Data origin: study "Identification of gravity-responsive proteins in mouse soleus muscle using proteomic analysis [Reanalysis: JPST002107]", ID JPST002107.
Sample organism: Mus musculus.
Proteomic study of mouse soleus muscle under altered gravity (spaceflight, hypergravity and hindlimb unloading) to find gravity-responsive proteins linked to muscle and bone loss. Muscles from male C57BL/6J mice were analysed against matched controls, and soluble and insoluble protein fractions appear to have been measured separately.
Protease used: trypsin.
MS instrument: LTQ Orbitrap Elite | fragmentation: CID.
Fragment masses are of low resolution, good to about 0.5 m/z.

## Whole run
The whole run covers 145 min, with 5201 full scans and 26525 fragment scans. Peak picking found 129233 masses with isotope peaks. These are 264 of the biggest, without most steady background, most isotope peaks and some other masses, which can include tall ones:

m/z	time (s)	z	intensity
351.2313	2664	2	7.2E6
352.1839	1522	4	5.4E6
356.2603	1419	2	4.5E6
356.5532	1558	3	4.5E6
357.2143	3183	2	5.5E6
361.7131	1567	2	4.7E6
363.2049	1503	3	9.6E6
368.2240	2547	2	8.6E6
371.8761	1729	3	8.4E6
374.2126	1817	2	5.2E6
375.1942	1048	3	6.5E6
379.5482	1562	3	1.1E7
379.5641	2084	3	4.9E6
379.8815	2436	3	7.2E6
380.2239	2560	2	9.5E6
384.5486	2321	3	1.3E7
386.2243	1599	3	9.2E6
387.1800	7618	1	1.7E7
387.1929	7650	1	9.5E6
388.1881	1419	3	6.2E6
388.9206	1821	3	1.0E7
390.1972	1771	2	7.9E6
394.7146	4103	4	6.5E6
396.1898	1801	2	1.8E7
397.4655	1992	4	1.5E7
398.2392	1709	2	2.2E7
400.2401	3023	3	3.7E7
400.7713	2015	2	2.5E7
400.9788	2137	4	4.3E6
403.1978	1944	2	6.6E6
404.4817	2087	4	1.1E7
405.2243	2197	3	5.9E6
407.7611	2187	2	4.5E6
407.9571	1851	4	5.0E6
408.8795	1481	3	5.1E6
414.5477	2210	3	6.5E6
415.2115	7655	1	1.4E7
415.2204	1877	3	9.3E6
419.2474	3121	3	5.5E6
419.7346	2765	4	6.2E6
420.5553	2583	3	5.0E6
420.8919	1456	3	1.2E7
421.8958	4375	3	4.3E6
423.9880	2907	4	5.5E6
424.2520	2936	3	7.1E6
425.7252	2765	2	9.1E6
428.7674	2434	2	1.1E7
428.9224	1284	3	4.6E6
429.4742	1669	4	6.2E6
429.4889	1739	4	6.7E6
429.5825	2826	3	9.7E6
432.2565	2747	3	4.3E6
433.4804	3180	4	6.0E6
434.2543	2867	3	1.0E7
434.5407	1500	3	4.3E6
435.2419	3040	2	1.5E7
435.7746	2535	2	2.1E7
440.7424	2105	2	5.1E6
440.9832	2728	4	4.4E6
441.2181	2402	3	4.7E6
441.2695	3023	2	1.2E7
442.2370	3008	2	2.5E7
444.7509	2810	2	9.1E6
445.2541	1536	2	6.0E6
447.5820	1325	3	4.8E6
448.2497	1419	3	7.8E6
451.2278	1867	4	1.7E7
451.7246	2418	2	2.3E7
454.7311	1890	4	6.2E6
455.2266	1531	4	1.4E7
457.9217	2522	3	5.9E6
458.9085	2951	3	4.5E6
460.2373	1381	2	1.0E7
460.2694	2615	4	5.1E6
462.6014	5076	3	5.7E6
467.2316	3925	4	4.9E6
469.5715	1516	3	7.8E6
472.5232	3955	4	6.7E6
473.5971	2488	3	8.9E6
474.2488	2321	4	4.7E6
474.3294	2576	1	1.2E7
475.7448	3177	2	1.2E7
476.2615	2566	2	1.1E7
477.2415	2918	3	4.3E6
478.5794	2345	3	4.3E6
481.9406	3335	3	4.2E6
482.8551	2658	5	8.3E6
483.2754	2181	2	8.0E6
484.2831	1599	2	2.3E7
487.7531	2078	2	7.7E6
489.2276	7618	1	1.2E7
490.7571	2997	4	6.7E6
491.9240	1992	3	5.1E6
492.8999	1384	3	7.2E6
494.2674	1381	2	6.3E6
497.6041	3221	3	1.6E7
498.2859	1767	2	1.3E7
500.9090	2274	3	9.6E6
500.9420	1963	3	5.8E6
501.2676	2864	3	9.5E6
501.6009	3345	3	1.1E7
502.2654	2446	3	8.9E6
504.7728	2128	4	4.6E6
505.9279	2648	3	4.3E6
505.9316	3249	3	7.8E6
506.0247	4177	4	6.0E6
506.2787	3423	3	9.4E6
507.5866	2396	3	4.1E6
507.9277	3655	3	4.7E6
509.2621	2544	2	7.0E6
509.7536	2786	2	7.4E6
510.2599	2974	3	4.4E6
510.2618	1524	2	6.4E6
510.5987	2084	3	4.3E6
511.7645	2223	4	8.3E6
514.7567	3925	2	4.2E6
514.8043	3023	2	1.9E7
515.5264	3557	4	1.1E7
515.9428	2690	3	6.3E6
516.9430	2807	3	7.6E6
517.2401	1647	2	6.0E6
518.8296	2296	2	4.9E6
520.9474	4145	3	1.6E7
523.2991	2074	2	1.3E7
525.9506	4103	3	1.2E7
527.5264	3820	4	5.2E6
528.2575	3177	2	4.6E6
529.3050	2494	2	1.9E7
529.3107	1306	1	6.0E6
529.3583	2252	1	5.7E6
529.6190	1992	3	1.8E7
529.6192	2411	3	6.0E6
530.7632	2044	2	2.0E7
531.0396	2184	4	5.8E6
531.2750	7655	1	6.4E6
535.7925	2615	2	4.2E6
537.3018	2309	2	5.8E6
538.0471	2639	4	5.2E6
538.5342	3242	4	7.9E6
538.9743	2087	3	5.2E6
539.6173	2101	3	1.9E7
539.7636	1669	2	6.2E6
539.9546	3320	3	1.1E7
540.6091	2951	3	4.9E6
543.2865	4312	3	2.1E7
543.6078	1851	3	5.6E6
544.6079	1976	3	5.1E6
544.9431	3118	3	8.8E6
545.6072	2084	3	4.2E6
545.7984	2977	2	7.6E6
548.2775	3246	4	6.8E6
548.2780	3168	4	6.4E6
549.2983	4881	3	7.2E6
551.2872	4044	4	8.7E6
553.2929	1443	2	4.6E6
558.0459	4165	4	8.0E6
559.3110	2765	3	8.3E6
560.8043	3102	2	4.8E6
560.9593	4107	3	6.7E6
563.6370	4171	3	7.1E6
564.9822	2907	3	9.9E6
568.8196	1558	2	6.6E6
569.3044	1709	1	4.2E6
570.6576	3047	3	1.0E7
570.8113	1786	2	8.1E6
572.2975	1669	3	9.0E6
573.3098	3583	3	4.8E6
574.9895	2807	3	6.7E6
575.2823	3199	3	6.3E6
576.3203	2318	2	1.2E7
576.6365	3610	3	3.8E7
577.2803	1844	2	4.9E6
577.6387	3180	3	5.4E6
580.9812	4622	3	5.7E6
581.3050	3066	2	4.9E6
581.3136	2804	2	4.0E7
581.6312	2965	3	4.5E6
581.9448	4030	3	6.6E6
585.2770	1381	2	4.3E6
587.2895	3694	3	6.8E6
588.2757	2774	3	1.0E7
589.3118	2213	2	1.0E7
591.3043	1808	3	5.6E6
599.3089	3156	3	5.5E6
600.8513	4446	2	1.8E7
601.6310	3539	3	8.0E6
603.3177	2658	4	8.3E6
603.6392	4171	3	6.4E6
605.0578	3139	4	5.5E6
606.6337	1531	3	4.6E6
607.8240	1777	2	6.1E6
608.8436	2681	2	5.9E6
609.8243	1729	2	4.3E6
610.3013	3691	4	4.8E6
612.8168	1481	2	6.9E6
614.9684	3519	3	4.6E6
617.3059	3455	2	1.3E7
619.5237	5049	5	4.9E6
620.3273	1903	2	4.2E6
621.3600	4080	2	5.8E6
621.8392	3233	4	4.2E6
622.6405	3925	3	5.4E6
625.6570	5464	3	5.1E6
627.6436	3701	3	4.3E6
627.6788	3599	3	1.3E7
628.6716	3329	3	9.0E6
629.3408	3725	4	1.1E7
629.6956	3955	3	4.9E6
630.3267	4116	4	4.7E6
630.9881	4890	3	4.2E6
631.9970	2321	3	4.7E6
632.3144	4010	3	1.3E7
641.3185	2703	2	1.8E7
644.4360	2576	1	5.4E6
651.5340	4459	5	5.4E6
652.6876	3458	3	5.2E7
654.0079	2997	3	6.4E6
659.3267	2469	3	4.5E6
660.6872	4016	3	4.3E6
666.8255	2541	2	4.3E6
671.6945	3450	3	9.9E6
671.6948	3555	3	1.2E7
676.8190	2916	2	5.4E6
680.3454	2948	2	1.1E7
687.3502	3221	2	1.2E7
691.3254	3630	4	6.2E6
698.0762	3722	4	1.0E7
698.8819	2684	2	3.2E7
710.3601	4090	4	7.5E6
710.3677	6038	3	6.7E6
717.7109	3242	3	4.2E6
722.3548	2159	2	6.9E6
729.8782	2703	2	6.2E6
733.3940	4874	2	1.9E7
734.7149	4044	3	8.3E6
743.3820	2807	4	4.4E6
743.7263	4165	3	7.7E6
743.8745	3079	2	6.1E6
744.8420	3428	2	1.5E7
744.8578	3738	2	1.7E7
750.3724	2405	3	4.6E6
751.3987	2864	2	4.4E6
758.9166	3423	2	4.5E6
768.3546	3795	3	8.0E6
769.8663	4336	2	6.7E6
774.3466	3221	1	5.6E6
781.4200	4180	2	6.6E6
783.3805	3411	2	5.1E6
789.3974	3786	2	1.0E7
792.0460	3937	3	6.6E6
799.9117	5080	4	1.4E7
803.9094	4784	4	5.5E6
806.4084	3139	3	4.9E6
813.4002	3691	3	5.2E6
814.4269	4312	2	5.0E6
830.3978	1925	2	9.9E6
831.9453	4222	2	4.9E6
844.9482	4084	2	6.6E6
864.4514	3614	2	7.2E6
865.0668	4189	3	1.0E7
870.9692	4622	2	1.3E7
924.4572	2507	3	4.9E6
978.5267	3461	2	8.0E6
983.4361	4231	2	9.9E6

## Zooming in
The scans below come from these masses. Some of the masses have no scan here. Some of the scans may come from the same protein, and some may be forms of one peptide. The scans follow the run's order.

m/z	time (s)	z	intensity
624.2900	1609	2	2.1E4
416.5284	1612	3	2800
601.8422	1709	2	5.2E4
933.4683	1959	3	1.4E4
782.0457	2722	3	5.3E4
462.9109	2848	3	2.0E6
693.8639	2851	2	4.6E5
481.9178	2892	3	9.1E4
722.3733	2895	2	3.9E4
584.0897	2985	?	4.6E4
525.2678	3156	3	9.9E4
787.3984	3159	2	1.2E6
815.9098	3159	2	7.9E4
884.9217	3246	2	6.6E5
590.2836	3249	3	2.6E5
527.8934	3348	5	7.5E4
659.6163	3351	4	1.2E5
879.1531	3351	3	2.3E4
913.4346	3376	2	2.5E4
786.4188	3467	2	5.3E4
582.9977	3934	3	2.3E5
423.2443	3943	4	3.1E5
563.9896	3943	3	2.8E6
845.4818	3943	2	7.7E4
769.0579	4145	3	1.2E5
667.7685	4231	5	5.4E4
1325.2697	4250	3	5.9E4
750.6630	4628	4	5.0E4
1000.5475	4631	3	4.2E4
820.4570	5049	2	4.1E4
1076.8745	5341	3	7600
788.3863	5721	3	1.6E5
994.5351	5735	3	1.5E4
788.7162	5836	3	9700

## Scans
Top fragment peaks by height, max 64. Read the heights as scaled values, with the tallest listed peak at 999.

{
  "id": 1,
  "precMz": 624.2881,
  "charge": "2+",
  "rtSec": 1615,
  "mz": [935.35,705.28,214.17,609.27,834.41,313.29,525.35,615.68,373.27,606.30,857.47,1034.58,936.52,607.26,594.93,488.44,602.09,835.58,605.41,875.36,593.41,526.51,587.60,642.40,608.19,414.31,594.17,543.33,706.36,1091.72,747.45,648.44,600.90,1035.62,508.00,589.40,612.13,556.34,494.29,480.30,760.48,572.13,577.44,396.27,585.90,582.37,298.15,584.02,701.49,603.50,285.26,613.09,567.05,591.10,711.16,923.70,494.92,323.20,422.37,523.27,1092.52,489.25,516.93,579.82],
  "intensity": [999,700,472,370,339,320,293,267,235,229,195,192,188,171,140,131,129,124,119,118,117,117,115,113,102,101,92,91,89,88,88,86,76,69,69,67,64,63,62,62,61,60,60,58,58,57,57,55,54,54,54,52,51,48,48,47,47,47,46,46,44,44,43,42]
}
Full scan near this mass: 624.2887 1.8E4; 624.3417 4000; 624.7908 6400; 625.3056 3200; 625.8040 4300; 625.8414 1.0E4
Annotated peaks: 214.17 b2, 285.26 a3, 313.29 b3, 373.27 y3, 396.27 b4-18, 414.31 b4, 488.44 y4, 489.25 y4 iso1, 525.35 b5-18, 526.51 b5-18 iso1, 543.33 b5, 582.37 b6-18, 648.44 y5, 705.28 y6, 706.36 y6 iso1, 760.48 b7, 834.41 y7, 835.58 y7 iso1, 857.47 b8-18, 875.36 b8, 935.35 y8, 936.52 y8 iso1, 1034.58 y9, 1035.62 y9 iso1, 1091.72 y10
Suggested sequence: [Carbamidomethyl]-VGVTEGC[Carbamidomethyl]DPTR - 85%

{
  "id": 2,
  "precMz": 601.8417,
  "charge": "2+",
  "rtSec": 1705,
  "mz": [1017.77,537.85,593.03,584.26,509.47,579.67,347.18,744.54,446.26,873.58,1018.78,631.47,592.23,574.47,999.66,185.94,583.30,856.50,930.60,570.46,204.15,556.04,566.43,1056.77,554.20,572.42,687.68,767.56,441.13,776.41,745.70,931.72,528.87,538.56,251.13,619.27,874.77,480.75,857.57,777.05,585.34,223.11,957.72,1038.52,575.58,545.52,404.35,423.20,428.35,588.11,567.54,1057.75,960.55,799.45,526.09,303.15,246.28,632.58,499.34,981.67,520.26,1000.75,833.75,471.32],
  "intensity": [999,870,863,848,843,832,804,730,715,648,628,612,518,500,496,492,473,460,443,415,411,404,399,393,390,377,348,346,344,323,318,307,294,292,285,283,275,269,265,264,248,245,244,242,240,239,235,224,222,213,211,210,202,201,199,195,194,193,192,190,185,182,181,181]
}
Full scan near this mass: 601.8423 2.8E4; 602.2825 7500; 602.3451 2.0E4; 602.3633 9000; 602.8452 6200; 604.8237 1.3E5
Annotated peaks: 246.28 y2, 347.18 y3, 428.35 y4-18 or y7-18^2, 446.26 y4, 509.47 y9^2, 528.87 b11^2 or y10-18^2, 537.85 y10^2, 572.42 b7, 593.03 p-18^2, 631.47 y5, 632.58 y5 iso1, 744.54 y6, 745.70 y6 iso1, 856.50 b9, 857.57 b9 iso1, 873.58 y7, 874.77 y7 iso1, 930.60 y8, 931.72 y8 iso1, 1017.77 y9, 1018.78 y9 iso1, 1038.52 b11-18
Suggested sequence: GAGSGELK[Carbamidomethyl]VTVK - 70%

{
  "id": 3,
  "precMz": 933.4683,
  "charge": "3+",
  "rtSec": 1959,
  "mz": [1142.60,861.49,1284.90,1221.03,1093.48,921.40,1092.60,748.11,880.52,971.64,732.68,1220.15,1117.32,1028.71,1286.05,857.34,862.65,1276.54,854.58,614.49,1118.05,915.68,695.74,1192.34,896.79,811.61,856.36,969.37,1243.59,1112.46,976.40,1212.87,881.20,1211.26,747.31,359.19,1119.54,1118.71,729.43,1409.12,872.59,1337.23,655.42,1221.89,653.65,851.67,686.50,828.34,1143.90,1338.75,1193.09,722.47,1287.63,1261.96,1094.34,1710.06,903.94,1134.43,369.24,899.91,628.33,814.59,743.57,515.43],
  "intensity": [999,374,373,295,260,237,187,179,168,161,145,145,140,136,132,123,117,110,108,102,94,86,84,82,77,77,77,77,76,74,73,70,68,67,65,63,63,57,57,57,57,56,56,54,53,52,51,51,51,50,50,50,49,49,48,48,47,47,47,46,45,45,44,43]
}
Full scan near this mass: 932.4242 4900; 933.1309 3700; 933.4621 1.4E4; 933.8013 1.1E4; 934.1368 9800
Annotated peaks: 686.50 y16^3, 722.47 b7-18, 856.36 y6, 903.94 y14^2, 1028.71 y16^2, 1093.48 y17^2, 1117.32 y8, 1142.60 y18^2, 1192.34 y19^2, 1221.03 y20^2 or b21-18^2, 1276.54 b12-17
Suggested sequence: TRVGVVQYSSDTRTEFNLNQYYR isolated at M+2 - 40%; or TRVGVVQ[Deamidated]YSSDTRTEFNLNQYYR isolated at M+1 - 20%
The 1 Da shift has two readings: isotope or deamidation.

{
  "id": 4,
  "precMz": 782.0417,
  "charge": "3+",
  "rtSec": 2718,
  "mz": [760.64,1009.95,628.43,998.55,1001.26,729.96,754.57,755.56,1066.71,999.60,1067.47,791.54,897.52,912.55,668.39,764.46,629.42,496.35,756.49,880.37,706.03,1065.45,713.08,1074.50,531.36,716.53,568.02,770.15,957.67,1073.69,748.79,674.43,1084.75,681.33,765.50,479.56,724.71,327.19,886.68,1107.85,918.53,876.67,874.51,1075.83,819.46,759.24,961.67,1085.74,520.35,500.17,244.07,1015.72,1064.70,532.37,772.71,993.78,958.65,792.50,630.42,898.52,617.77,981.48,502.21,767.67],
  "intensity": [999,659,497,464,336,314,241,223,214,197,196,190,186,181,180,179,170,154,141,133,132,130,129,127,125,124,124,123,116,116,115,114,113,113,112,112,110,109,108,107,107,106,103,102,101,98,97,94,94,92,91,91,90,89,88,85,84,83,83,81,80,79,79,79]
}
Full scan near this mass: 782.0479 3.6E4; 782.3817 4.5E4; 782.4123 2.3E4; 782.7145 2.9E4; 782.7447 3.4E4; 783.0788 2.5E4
Annotated peaks: 327.19 b3, 496.35 y4, 668.39 y6, 681.33 y12^2, 724.71 b14^2, 729.96 y13-18^2, 764.46 y7-18, 765.50 y7-18 iso1, 767.67 b8, 897.52 y8, 898.52 y8 iso1, 981.48 y9-17, 998.55 y9, 999.60 y9 iso1, 1009.95 y19^2, 1066.71 y20^2 or b11-18, 1084.75 b11
Suggested sequence: VLNPSGAKTDTYVTDNGDGTYR - 99%

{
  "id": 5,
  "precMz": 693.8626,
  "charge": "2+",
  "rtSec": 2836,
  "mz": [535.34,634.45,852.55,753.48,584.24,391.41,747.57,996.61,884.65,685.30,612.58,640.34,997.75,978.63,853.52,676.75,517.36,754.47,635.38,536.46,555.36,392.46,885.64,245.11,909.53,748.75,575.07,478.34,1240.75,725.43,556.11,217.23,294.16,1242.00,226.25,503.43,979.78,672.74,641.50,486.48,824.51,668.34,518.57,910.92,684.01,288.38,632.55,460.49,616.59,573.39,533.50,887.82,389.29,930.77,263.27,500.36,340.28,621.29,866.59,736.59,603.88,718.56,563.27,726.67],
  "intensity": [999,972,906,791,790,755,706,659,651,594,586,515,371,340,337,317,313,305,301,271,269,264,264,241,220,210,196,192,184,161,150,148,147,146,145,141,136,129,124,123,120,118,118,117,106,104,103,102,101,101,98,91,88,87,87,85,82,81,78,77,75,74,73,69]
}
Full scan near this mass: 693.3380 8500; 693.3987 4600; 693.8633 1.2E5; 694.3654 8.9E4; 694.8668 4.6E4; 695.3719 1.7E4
Annotated peaks: 294.16 y2, 391.41 y3, 392.46 y3 iso1, 478.34 y4, 503.43 b5, 517.36 y5-18, 535.34 y5, 536.46 y5 iso1, 555.36 y10^2, 575.07 y11-18^2, 584.24 y11^2, 612.58 y12^2, 634.45 y6, 635.38 y6 iso1, 640.34 b6, 641.50 b6 iso1, 685.30 p-18^2, 725.43 a7, 736.59 b7-17, 747.57 y7, 748.75 y7 iso1, 753.48 b7, 754.47 b7 iso1, 824.51 a8, 852.55 b8, 853.52 b8 iso1, 866.59 y8-18, 884.65 y8, 885.64 y8 iso1, 909.53 b9, 978.63 b10-18, 979.78 b10-18 iso1, 996.61 b10, 997.75 b10 iso1, 1240.75 b12
Suggested sequence: YGGPQHIVGSPFK - 99%

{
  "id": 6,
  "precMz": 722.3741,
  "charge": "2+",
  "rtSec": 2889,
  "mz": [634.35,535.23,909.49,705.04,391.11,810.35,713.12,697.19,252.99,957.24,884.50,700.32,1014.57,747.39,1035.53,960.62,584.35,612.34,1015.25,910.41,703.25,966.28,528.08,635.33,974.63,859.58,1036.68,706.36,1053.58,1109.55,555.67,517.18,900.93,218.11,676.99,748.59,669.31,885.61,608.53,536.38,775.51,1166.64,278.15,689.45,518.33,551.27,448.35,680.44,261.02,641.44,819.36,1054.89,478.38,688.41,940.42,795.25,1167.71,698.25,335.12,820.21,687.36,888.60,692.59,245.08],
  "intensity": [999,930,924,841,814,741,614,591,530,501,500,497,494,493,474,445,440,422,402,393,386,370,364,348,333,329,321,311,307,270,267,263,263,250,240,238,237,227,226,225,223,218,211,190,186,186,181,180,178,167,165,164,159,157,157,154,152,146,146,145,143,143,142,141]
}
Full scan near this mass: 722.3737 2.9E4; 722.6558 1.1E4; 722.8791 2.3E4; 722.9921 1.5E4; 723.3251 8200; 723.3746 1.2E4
Against scan 5, the neutral mass is about 57.02 Da heavier. The peaks in common include that scan's y3, y5, y6, y7, y8 and y12^2. Shifted by that mass: scan 5's b6 to 697.19, b7 to 810.35, b8 to 909.49, b10 to 1053.58.
Annotated peaks: 278.15 b2, 335.12 b3, 391.11 y3, 517.18 y5-18, 535.23 y5, 536.38 y5 iso1, 612.34 y12^2, 634.35 y6, 635.33 y6 iso1, 669.31 a6, 697.19 b6, 698.25 b6 iso1, 713.12 p-18^2, 747.39 y7, 810.35 b7, 884.50 y8, 885.61 y8 iso1, 909.49 b8, 910.41 b8 iso1, 1053.58 b10, 1109.55 y10, 1166.64 y11, 1167.71 y11 iso1
Suggested sequence: [Carbamidomethyl]-YGGPQHIVGSPFK - 85%

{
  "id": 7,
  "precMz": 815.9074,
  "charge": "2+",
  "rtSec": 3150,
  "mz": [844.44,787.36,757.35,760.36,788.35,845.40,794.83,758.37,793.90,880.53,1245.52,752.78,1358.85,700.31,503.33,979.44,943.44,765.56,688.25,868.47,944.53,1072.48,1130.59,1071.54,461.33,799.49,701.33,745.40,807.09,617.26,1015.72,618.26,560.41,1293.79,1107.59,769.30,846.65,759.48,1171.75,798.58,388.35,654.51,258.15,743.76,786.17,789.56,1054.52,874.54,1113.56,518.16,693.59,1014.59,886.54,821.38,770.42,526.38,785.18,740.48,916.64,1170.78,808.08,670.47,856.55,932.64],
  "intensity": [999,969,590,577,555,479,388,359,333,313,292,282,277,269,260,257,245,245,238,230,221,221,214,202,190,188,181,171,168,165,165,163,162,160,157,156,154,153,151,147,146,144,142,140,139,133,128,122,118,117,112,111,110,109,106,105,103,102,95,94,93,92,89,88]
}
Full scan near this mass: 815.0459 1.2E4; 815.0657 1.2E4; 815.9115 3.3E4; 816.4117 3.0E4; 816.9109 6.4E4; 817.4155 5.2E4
Annotated peaks: 258.15 y2-17, 688.25 b6, 757.35 y7, 758.37 y7 iso1, 769.30 b7-18, 787.36 b7, 788.35 b7 iso1, 807.09 p-18^2, 844.44 y8, 845.40 y8 iso1, 874.54 b8, 943.44 y9, 1054.52 y10-17, 1071.54 y10
Suggested sequence: SPFEVQVSPE[Carbamidomethyl]AGAQK - 20%; or SPFEVQVSPEAGAQK[Carbamidomethyl] - 15%
The peaks do not settle the modification site.

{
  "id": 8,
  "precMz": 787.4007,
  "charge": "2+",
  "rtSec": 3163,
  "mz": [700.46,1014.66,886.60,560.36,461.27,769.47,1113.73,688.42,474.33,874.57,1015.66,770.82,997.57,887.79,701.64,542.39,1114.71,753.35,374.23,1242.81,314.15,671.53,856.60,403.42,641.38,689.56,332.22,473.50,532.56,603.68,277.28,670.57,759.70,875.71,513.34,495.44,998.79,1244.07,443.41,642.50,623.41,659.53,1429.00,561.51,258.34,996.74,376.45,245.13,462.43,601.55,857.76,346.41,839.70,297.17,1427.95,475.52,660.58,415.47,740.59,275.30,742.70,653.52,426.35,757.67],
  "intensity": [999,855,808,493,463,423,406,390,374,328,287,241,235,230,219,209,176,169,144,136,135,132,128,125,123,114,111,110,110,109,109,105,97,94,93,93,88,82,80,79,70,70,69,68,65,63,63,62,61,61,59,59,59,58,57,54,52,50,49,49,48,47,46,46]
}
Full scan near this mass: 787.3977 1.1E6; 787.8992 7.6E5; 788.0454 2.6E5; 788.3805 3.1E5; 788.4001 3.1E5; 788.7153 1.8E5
Annotated peaks: 258.34 y2-17, 275.30 y2, 314.15 b3-18, 332.22 b3, 346.41 y3, 403.42 y4, 443.41 b4-18, 461.27 b4, 462.43 b4 iso1, 474.33 y5, 475.52 y5 iso1, 542.39 b5-18, 560.36 b5, 561.51 b5 iso1, 670.57 b6-18, 671.53 b6-17, 688.42 b6, 689.56 b6 iso1, 700.46 y7, 701.64 y7 iso1, 769.47 b7-18, 856.60 b8-18, 857.76 b8-18 iso1, 874.57 b8, 875.71 b8 iso1, 886.60 y9, 887.79 y9 iso1, 996.74 y10-18, 997.57 y10-17, 1014.66 y10, 1015.66 y10 iso1, 1113.73 y11, 1114.71 y11 iso1, 1242.81 y12, 1427.95 b14
Suggested sequence: SPFEVQVSPEAGAQK - 99%

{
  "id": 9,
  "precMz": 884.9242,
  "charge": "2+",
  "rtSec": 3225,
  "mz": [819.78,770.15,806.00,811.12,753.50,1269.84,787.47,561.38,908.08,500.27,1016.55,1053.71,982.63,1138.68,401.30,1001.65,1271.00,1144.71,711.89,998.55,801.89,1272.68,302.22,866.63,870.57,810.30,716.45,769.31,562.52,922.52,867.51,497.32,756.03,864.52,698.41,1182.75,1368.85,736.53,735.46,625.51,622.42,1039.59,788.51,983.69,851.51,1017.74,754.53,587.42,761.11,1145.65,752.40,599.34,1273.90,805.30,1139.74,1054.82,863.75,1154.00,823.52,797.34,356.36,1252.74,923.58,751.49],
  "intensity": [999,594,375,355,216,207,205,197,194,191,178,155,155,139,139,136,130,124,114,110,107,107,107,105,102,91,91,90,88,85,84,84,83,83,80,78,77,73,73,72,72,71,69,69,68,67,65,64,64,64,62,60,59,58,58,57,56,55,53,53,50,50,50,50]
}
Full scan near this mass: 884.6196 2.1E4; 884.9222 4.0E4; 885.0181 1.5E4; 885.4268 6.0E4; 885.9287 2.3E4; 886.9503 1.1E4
Annotated peaks: 302.22 b3, 401.30 b4, 497.32 y4, 500.27 b5, 587.42 b6, 625.51 y5, 698.41 b7-18, 716.45 b7, 735.46 y6-18, 736.53 y6-17, 753.50 y6, 754.53 y6 iso1, 770.15 b14^2, 787.47 b8, 788.51 b8 iso1, 819.78 b15^2, 864.52 y7-17, 870.57 b9-18, 982.63 y8, 983.69 y8 iso1, 998.55 b10-18, 1016.55 b10, 1017.74 b10 iso1, 1053.71 y9, 1054.82 y9 iso1, 1144.71 b11, 1145.65 b11 iso1, 1182.75 y10, 1252.74 y11-17, 1269.84 y11, 1271.00 y11 iso1, 1272.68 b12, 1368.85 y12
Suggested sequence: DGEVVSEATQQQHEVL - 99%

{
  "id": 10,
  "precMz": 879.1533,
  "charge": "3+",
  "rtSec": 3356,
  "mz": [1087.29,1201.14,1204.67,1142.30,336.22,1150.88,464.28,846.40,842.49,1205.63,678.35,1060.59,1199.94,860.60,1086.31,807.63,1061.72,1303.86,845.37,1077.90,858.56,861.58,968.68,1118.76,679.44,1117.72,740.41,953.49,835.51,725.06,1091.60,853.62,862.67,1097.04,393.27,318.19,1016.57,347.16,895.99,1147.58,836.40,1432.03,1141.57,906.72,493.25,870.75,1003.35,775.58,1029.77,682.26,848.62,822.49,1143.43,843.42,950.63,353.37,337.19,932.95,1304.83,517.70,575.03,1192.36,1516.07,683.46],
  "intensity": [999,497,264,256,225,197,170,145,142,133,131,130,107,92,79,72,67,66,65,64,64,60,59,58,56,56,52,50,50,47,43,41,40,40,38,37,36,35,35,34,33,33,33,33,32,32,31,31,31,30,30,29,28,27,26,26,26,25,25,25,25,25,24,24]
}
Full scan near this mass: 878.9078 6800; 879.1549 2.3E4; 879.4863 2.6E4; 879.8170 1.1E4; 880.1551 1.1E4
Annotated peaks: 318.19 b3-18, 336.22 b3, 464.28 b4, 678.35 y6, 679.44 y6 iso1, 846.40 b8 or y25^3, 1016.57 b10-18, 1060.59 y10, 1061.72 y10 iso1, 1091.60 b11, 1117.72 y11, 1150.88 y23^2, 1199.94 y24^2, 1204.67 y12 or b12, 1303.86 y13, 1304.83 y13 iso1
Suggested sequence: VHVQPAVDTSGIKVSGPGVEPHGVLR - 99%

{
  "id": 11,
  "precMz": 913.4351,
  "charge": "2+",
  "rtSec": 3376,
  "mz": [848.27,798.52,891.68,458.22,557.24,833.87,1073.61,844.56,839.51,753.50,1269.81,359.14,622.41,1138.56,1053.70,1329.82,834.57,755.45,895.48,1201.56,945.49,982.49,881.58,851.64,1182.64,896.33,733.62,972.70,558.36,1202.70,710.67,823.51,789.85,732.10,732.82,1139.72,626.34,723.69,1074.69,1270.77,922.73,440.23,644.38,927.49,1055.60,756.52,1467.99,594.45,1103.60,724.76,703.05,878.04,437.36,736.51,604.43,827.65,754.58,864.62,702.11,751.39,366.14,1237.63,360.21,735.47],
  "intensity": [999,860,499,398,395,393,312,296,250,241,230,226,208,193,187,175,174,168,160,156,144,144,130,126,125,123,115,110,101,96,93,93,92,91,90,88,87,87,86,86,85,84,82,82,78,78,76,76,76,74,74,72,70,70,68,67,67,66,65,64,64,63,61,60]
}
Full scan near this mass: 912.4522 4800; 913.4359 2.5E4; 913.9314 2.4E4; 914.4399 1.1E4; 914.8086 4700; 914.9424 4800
Relative to scan 9, this peptide measures about 57.02 Da heavier. The peaks in common include that scan's y6, y8, y9, y10 and y11. Moved by the same mass: scan 9's b3 to 359.14, b4 to 458.22, b5 to 557.24, b6 to 644.38, b8 to 844.56.
Annotated peaks: 359.14 b3, 440.23 b4-18, 458.22 b4, 557.24 b5, 558.36 b5 iso1, 626.34 b6-18, 644.38 b6, 735.47 y6-18, 736.51 y6-17, 753.50 y6, 754.58 y6 iso1, 755.45 b7-18, 756.52 b7-18 iso1, 798.52 b14^2, 827.65 y15^2, 844.56 b8, 848.27 b15^2, 864.62 y7-17, 881.58 y7, 927.49 b9-18, 945.49 b9, 982.49 y8, 1053.70 y9, 1055.60 b10-18, 1073.61 b10, 1074.69 b10 iso1, 1182.64 y10, 1201.56 b11, 1202.70 b11 iso1, 1269.81 y11, 1270.77 y11 iso1, 1329.82 b12, 1467.99 y13
Suggested sequence: [Carbamidomethyl]-DGEVVSEATQQQHEVL - 70%

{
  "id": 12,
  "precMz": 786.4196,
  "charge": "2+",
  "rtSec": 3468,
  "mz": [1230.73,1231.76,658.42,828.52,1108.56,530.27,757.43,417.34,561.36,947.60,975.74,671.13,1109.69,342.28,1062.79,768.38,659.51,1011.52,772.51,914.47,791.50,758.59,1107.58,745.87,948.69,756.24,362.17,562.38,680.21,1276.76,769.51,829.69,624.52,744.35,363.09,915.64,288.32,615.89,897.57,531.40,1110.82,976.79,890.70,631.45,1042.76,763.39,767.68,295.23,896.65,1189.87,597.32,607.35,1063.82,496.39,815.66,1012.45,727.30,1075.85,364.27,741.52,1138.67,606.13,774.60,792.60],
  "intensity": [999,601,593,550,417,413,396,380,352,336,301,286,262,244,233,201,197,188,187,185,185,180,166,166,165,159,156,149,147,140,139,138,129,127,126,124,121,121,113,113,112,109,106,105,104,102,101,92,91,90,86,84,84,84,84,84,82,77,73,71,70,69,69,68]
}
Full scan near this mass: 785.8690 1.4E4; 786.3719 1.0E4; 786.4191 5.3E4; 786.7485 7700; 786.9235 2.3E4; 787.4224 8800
Annotated peaks: 342.28 b3, 417.34 y4, 530.27 y5, 531.40 y5 iso1, 597.32 b6, 615.89 y12^2, 658.42 y6, 659.51 y6 iso1, 680.21 y13^2, 727.30 b7-17, 744.35 b7, 757.43 y7, 758.59 y7 iso1, 815.66 b8, 828.52 y8, 829.69 y8 iso1, 896.65 b9-18, 897.57 b9-17, 914.47 b9, 915.64 b9 iso1, 975.74 y9, 976.79 y9 iso1, 1042.76 b10, 1062.79 y10, 1063.82 y10 iso1, 1138.67 b11-17, 1230.73 y12, 1231.76 y12 iso1
Suggested sequence: VNQPASFAVQLNGAR - 99%

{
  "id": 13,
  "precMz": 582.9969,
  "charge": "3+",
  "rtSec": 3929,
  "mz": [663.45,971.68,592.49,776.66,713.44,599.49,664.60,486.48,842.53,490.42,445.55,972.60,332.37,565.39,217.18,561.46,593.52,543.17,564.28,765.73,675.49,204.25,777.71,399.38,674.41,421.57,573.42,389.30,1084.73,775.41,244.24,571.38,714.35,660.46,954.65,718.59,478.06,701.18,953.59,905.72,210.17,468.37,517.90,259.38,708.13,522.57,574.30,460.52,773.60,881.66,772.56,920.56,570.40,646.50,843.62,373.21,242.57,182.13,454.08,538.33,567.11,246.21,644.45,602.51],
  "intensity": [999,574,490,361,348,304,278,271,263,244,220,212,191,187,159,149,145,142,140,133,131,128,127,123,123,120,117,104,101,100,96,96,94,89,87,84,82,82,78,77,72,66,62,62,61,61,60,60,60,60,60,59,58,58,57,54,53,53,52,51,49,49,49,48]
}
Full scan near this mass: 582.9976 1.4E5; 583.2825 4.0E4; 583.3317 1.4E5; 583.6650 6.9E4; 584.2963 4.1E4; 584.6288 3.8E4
Annotated peaks: no assignments
Suggested sequence: unidentified

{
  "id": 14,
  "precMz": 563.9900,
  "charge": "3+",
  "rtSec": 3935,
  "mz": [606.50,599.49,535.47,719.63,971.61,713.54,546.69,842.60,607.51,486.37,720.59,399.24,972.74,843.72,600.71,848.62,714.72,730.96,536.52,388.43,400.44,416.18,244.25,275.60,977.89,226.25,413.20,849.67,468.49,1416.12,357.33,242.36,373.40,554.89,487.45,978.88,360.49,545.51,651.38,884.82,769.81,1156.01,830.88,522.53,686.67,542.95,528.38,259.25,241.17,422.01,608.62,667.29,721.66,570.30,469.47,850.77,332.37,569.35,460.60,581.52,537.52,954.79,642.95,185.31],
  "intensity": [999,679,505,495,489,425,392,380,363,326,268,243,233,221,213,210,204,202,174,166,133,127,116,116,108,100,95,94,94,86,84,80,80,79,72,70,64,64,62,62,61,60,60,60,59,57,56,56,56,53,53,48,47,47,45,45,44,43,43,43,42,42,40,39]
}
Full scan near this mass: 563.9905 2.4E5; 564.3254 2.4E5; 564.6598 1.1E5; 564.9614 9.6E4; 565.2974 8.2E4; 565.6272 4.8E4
Annotated peaks: 242.36 a2, 357.33 b6^2, 360.49 y6^2, 388.43 y3, 399.24 b3, 422.01 b7^2, 468.49 y12-18^3 or b4-18, 486.37 b4 or b8^2, 535.47 y4, 536.52 y4 iso1, 542.95 b9^2, 546.69 y9^2, 581.52 b5-18, 599.49 b5, 606.50 y5, 607.51 y5 iso1, 642.95 b11-18^2, 713.54 b6, 714.72 b6 iso1, 719.63 y6, 720.59 y6 iso1, 842.60 b7, 843.72 b7 iso1, 848.62 y7, 849.67 y7 iso1, 971.61 b8, 972.74 b8 iso1
Suggested sequence: RIESLNEEIAFLKK - 99%

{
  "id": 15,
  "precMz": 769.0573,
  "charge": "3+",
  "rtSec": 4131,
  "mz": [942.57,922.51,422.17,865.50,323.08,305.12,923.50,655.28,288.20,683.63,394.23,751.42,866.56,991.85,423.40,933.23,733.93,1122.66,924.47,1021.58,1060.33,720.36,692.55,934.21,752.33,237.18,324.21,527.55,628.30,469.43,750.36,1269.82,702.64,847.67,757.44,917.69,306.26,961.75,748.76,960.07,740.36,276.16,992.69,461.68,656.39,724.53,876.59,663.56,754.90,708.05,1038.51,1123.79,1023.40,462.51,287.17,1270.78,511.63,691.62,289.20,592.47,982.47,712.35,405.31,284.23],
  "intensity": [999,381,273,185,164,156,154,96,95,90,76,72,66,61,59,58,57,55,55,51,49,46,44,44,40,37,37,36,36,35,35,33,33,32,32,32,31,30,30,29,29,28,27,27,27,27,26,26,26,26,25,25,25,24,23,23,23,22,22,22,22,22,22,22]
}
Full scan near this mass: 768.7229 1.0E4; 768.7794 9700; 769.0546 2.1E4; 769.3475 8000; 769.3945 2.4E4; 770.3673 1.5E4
Annotated peaks: 284.23 y2, 305.12 b3-18, 323.08 b3, 422.17 b4, 655.28 y7, 656.39 y7 iso1, 683.63 b13-17^2, 751.42 y8-17, 752.33 y8-17 iso1, 865.50 y9, 866.56 y9 iso1, 922.51 y10, 923.50 y10 iso1, 1021.58 y11, 1122.66 y12, 1123.79 y12 iso1, 1269.82 y13, 1270.78 y13 iso1
Suggested sequence: GQHVPGSPFQFTVGPLGEGGAHK isolated at M+1 - 65%; or GQHVPGSPFQ[Deamidated]FTVGPLGEGGAHK - 20%
The 1 Da shift has two readings: isotope or deamidation.

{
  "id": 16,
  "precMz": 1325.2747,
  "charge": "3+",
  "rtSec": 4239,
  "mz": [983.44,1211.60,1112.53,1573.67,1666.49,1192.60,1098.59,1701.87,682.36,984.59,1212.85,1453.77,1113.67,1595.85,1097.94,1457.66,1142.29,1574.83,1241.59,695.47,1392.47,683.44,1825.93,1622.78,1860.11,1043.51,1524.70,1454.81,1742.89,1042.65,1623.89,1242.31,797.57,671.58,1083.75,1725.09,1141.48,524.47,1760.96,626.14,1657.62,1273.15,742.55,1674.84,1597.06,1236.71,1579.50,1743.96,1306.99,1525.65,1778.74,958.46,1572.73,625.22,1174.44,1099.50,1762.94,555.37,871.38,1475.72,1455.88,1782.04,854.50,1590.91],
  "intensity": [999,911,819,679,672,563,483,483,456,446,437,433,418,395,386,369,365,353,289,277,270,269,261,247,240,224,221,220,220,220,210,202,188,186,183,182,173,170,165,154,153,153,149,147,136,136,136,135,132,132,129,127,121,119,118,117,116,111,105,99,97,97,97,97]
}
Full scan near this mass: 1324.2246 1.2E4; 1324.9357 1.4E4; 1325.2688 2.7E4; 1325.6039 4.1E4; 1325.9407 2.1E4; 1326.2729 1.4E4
Annotated peaks: 524.47 y4, 625.22 b6-18, 682.36 y6, 797.57 y7, 871.38 y25^3, 983.44 y9, 984.59 y9 iso1, 1043.51 b10-17, 1097.94 y21^2, 1112.53 y10, 1113.67 y10 iso1, 1141.48 y22^2, 1174.44 b11-17, 1211.60 y11, 1241.59 y24^2, 1392.47 y27^2, 1453.77 y13, 1454.81 y13 iso1, 1457.66 y28^2, 1524.70 y14 or b30^2, 1573.67 b15-18, 1574.83 b15-18 iso1, 1579.50 y30^2, 1595.85 y15, 1622.78 y31^2, 1666.49 y32^2, 1701.87 y33^2, 1825.93 y17
Suggested sequence: QQEGEASSQDMTAQ[Deamidated]VTSPSGKTEAAEIVEGEDSAYSVR - 30%; or QQEGEASSQDMTAQVTSPSGKTEAAEIVEGEDSAYSVR isolated at M+1 - 20%

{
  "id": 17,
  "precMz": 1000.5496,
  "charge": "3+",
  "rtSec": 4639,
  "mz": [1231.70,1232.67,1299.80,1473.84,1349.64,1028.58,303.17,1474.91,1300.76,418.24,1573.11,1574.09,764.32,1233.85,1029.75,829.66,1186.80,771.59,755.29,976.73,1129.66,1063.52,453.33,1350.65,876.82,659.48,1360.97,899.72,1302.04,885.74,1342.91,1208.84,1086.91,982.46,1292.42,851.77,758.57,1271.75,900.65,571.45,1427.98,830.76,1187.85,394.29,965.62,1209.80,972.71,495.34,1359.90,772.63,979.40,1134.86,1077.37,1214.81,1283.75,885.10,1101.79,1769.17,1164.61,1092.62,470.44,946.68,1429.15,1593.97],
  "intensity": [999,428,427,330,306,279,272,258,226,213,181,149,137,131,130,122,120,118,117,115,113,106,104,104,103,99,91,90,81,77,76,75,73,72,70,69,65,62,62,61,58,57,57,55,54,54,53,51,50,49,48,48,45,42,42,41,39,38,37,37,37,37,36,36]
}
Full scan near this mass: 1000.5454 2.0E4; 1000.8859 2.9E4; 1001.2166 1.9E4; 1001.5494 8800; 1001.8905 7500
Annotated peaks: 303.17 y3, 418.24 y4, 453.33 b4-17, 470.44 b4, 571.45 b5, 659.48 y6, 755.29 b14-18^2, 758.57 y7, 764.32 b14^2, 771.59 b7, 772.63 b7 iso1, 829.66 y8, 830.76 y8 iso1, 885.10 b16^2, 899.72 b8, 900.65 b8 iso1, 976.73 y9, 1028.58 b9, 1029.75 b9 iso1, 1063.52 y10, 1077.37 b20-18^2, 1101.79 a10, 1129.66 b10, 1134.86 y11, 1186.80 b11, 1187.85 b11 iso1, 1231.70 y12, 1232.67 y12 iso1, 1271.75 a12, 1299.80 b12, 1300.76 b12 iso1, 1349.64 b25^2, 1359.90 y13, 1427.98 b13, 1429.15 b13 iso1, 1473.84 y14, 1474.91 y14 iso1, 1573.11 y15, 1574.09 y15 iso1, 1769.17 b16
Suggested sequence: RLTVTSLQETGLKVNQPASFAVQLN[Deamidated]GAR - 98%

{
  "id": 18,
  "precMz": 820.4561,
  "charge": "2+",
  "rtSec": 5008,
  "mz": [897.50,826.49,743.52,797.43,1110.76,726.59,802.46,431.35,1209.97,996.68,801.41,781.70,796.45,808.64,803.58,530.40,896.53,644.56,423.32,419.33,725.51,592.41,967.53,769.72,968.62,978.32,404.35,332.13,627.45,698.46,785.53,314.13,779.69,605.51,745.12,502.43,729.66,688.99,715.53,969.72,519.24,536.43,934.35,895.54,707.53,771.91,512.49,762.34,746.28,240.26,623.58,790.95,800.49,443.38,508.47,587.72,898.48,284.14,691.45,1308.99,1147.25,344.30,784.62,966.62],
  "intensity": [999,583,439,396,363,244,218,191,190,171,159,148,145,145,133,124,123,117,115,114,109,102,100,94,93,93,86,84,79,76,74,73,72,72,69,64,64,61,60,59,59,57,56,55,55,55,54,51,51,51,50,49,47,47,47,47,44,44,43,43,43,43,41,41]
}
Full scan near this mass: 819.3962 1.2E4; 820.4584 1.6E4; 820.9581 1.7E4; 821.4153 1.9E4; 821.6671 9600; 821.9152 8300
Annotated peaks: 332.13 b3, 404.35 y3, 431.35 b4, 512.49 b5-18, 519.24 y4, 530.40 b5, 605.51 y11^2, 627.45 b6-17, 644.56 b6, 715.53 a7, 725.51 b7-18, 743.52 b7, 796.45 b8-18, 797.43 b8-17, 808.64 y7-18, 826.49 y7, 897.50 y8, 898.48 y8 iso1, 996.68 y9, 1110.76 y10, 1209.97 y11, 1308.99 y12
Suggested sequence: SPFVVNVAPPLDLSK[Carbamidomethyl] - 35%; or SPFVVNVAPPLD[Carbamidomethyl]LSK - 30%
The peaks do not settle the modification site.

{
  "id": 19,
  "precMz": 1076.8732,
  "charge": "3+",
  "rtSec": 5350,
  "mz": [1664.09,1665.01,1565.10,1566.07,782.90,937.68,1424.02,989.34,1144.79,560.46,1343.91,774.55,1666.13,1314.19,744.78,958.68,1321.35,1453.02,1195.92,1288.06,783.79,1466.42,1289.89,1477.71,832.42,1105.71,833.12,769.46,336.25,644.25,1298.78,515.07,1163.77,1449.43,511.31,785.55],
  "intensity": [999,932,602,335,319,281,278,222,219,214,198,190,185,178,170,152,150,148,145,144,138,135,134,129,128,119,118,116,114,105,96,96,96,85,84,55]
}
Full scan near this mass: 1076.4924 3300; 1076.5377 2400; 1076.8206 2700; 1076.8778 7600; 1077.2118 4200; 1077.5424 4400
Annotated peaks: 515.07 b9^2, 560.46 y5, 774.55 y7, 782.90 b14^2, 832.42 y15^2, 937.68 y8, 1565.10 b14, 1566.07 b14 iso1, 1664.09 y15, 1665.01 y15 iso1
Suggested sequence: GLHQMGIKYDGNHIPGSPLQFYVDAINSR isolated at M+1 - 75%; or GLHQMGIKYDGN[Deamidated]HIPGSPLQFYVDAINSR - 5%; or GLHQMGIKYDGNHIPGSPLQ[Deamidated]FYVDAINSR - 5%
The 1 Da shift has two readings: isotope or deamidation.

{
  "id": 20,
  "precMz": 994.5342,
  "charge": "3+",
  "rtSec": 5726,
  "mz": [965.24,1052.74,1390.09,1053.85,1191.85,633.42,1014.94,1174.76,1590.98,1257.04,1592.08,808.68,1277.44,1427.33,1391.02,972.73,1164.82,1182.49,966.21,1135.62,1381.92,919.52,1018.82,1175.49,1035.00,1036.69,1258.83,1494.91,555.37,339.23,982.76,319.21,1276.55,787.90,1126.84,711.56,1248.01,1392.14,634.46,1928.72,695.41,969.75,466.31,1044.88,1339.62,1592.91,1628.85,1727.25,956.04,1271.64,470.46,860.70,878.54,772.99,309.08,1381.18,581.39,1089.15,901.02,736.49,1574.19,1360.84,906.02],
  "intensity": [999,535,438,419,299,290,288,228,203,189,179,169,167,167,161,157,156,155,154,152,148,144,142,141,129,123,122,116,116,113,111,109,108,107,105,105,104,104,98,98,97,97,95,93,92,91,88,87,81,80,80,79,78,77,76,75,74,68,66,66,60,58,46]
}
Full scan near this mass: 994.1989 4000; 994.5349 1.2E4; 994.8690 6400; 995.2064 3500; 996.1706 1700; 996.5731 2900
Annotated peaks: 319.21 y3, 470.46 b4, 633.42 y5, 634.46 y5 iso1, 711.56 b6, 808.68 b7-17, 965.24 y16^2, 1014.94 y17^2, 1018.82 y8, 1052.74 b9, 1053.85 b9 iso1, 1126.84 y19-18^2, 1135.62 y19^2, 1174.76 b20^2, 1258.83 b21-18^2, 1590.98 y13, 1592.08 y13 iso1
Suggested sequence: LLGWIQNKVPQLPITNFNRDWQDGK isolated at M+1 - 65%; or LLGWIQNKVPQLPITN[Deamidated]FNRDWQDGK - 10%; or LLGWIQNKVPQLPITNFN[Deamidated]RDWQDGK - 5%

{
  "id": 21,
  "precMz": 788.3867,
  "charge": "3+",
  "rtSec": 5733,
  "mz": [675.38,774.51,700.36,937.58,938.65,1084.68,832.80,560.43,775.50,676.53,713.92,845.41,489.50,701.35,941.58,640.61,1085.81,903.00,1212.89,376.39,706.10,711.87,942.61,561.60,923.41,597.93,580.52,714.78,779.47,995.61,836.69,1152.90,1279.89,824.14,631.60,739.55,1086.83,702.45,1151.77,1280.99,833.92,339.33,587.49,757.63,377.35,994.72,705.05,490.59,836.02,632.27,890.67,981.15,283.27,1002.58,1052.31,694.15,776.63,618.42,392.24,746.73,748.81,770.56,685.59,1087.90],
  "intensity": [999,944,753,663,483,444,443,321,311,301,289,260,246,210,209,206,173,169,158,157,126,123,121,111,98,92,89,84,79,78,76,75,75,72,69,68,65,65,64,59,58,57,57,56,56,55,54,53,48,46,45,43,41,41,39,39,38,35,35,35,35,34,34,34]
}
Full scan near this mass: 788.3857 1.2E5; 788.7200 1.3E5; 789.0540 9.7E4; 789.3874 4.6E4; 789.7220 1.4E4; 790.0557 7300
Annotated peaks: 376.39 y3, 377.35 y3 iso1, 489.50 y4, 490.59 y4 iso1, 560.43 y5, 561.60 y5 iso1, 587.49 b5, 597.93 y10-18^2, 640.61 b12^2, 675.38 y6, 676.53 y6 iso1, 700.36 b6, 701.35 b6 iso1, 711.87 y12^2, 713.92 b13^2, 774.51 y7, 775.50 y7 iso1, 779.47 b7-18, 832.80 y15^2, 923.41 b9-18, 937.58 y8, 938.65 y8 iso1, 941.58 b9, 942.61 b9 iso1, 994.72 b18^2, 1084.68 y9, 1085.81 y9 iso1, 1151.77 b11, 1212.89 y10, 1279.89 b12, 1280.99 b12 iso1
Suggested sequence: YDGNHIPGSPLQFYVDAINSR - 99%

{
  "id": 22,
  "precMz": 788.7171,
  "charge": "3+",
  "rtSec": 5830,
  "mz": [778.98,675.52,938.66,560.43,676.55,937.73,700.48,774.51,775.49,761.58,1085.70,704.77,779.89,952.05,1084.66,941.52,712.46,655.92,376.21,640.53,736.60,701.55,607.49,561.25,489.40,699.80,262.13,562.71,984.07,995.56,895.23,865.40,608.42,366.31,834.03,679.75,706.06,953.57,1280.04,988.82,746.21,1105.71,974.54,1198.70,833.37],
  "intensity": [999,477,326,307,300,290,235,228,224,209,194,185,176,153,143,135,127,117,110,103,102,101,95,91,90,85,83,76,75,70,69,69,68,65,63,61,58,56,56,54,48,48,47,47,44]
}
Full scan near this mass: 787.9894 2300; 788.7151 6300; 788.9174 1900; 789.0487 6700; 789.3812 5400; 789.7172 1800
Relative to scan 21, the neutral mass is about 0.99 Da heavier. The peaks in common include that scan's b9, y3, y4, y5, y6, y7, y8 and y9.
Annotated peaks: 262.13 y2 or b2-17, 376.21 y3, 489.40 y4, 560.43 y5, 561.25 y5 iso1, 607.49 y10^2, 675.52 y6, 700.48 b6, 701.55 b6 iso1, 712.46 y12^2, 774.51 y7, 833.37 y15^2, 937.73 y8, 938.66 b17^2, 941.52 b9, 1084.66 y9
Suggested sequence: YDGNHIPGSPLQ[Deamidated]FYVDAINSR - 70%; or YDGNHIPGSPLQFYVDAIN[Deamidated]SR - 10%
The peaks do not settle the modification site.

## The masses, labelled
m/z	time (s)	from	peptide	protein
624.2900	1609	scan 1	[Carbamidomethyl]-VGVTEGC[Carbamidomethyl]DPTR	Flnc
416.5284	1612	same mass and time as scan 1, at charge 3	[Carbamidomethyl]-VGVTEGC[Carbamidomethyl]DPTR	Flnc
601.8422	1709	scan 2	GAGSGELK[Carbamidomethyl]VTVK (uncertain)	Flnc (or a close relative), if the peptide is right
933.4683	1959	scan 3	TRVGVVQYSSDTRTEFNLNQYYR isolated at M+2 (only a guess)	Col12a1, if the peptide is right
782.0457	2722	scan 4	VLNPSGAKTDTYVTDNGDGTYR	Flnc
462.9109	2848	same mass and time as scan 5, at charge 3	YGGPQHIVGSPFK	Flnc
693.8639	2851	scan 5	YGGPQHIVGSPFK	Flnc
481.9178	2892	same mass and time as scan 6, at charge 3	[Carbamidomethyl]-YGGPQHIVGSPFK	Flnc
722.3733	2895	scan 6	[Carbamidomethyl]-YGGPQHIVGSPFK	Flnc
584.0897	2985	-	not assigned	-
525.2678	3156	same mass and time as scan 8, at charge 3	SPFEVQVSPEAGAQK	Flnc
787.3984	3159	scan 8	SPFEVQVSPEAGAQK	Flnc
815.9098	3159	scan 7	SPFEVQVSPE[Carbamidomethyl]AGAQK (only a guess)	Flnc, if the peptide is right
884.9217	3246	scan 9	DGEVVSEATQQQHEVL	Des
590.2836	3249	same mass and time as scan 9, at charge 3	DGEVVSEATQQQHEVL	Des
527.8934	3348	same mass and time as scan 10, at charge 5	VHVQPAVDTSGIKVSGPGVEPHGVLR	Flnc
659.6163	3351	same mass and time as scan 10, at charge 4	VHVQPAVDTSGIKVSGPGVEPHGVLR	Flnc
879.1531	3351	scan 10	VHVQPAVDTSGIKVSGPGVEPHGVLR	Flnc
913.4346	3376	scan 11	[Carbamidomethyl]-DGEVVSEATQQQHEVL (uncertain)	Des, if the peptide is right
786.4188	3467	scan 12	VNQPASFAVQLNGAR	Flnc
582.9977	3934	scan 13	not assigned	-
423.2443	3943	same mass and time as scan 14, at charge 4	RIESLNEEIAFLKK	Des
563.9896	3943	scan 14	RIESLNEEIAFLKK	Des
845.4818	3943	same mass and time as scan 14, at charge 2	RIESLNEEIAFLKK	Des
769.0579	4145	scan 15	GQHVPGSPFQFTVGPLGEGGAHK isolated at M+1 (uncertain)	Flnc (or a close relative)
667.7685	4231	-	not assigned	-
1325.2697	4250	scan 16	QQEGEASSQDMTAQ[Deamidated]VTSPSGKTEAAEIVEGEDSAYSVR (only a guess)	Flnc, if the peptide is right
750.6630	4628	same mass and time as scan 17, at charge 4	RLTVTSLQETGLKVNQPASFAVQLN[Deamidated]GAR	Flnc
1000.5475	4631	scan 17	RLTVTSLQETGLKVNQPASFAVQLN[Deamidated]GAR	Flnc
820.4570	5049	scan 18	SPFVVNVAPPLDLSK[Carbamidomethyl] (only a guess)	Flnc, if the peptide is right
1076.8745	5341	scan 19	GLHQMGIKYDGNHIPGSPLQFYVDAINSR isolated at M+1 (uncertain)	Flnc
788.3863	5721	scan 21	YDGNHIPGSPLQFYVDAINSR	Flnc
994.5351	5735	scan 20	LLGWIQNKVPQLPITNFNRDWQDGK isolated at M+1 (uncertain)	Flnc, if the peptide is right
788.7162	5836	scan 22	YDGNHIPGSPLQ[Deamidated]FYVDAINSR (site uncertain)	Flnc

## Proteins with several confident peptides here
- Scans 1, 4, 5, 6, 8, 10, 12, 15, 17, 19, 21 and 22: 10 peptides of Filamin-C (Flnc, Q8VHX6). These scans cover residues 560-574, 1243-1268, 1293-1314, 1343-1353, 1833-1861, 2295-2317, 2411-2438 and 2578-2590 of its 2726 residues. 1 of the peptides could also come from a close relative. Scans 2, 7, 16, 18 and 20 may belong here too.
- Scans 9 and 14: 2 peptides of Desmin (Des, P31001). These scans cover residues 227-240 and 454-469 of its 469 residues. Scan 11 may belong here too.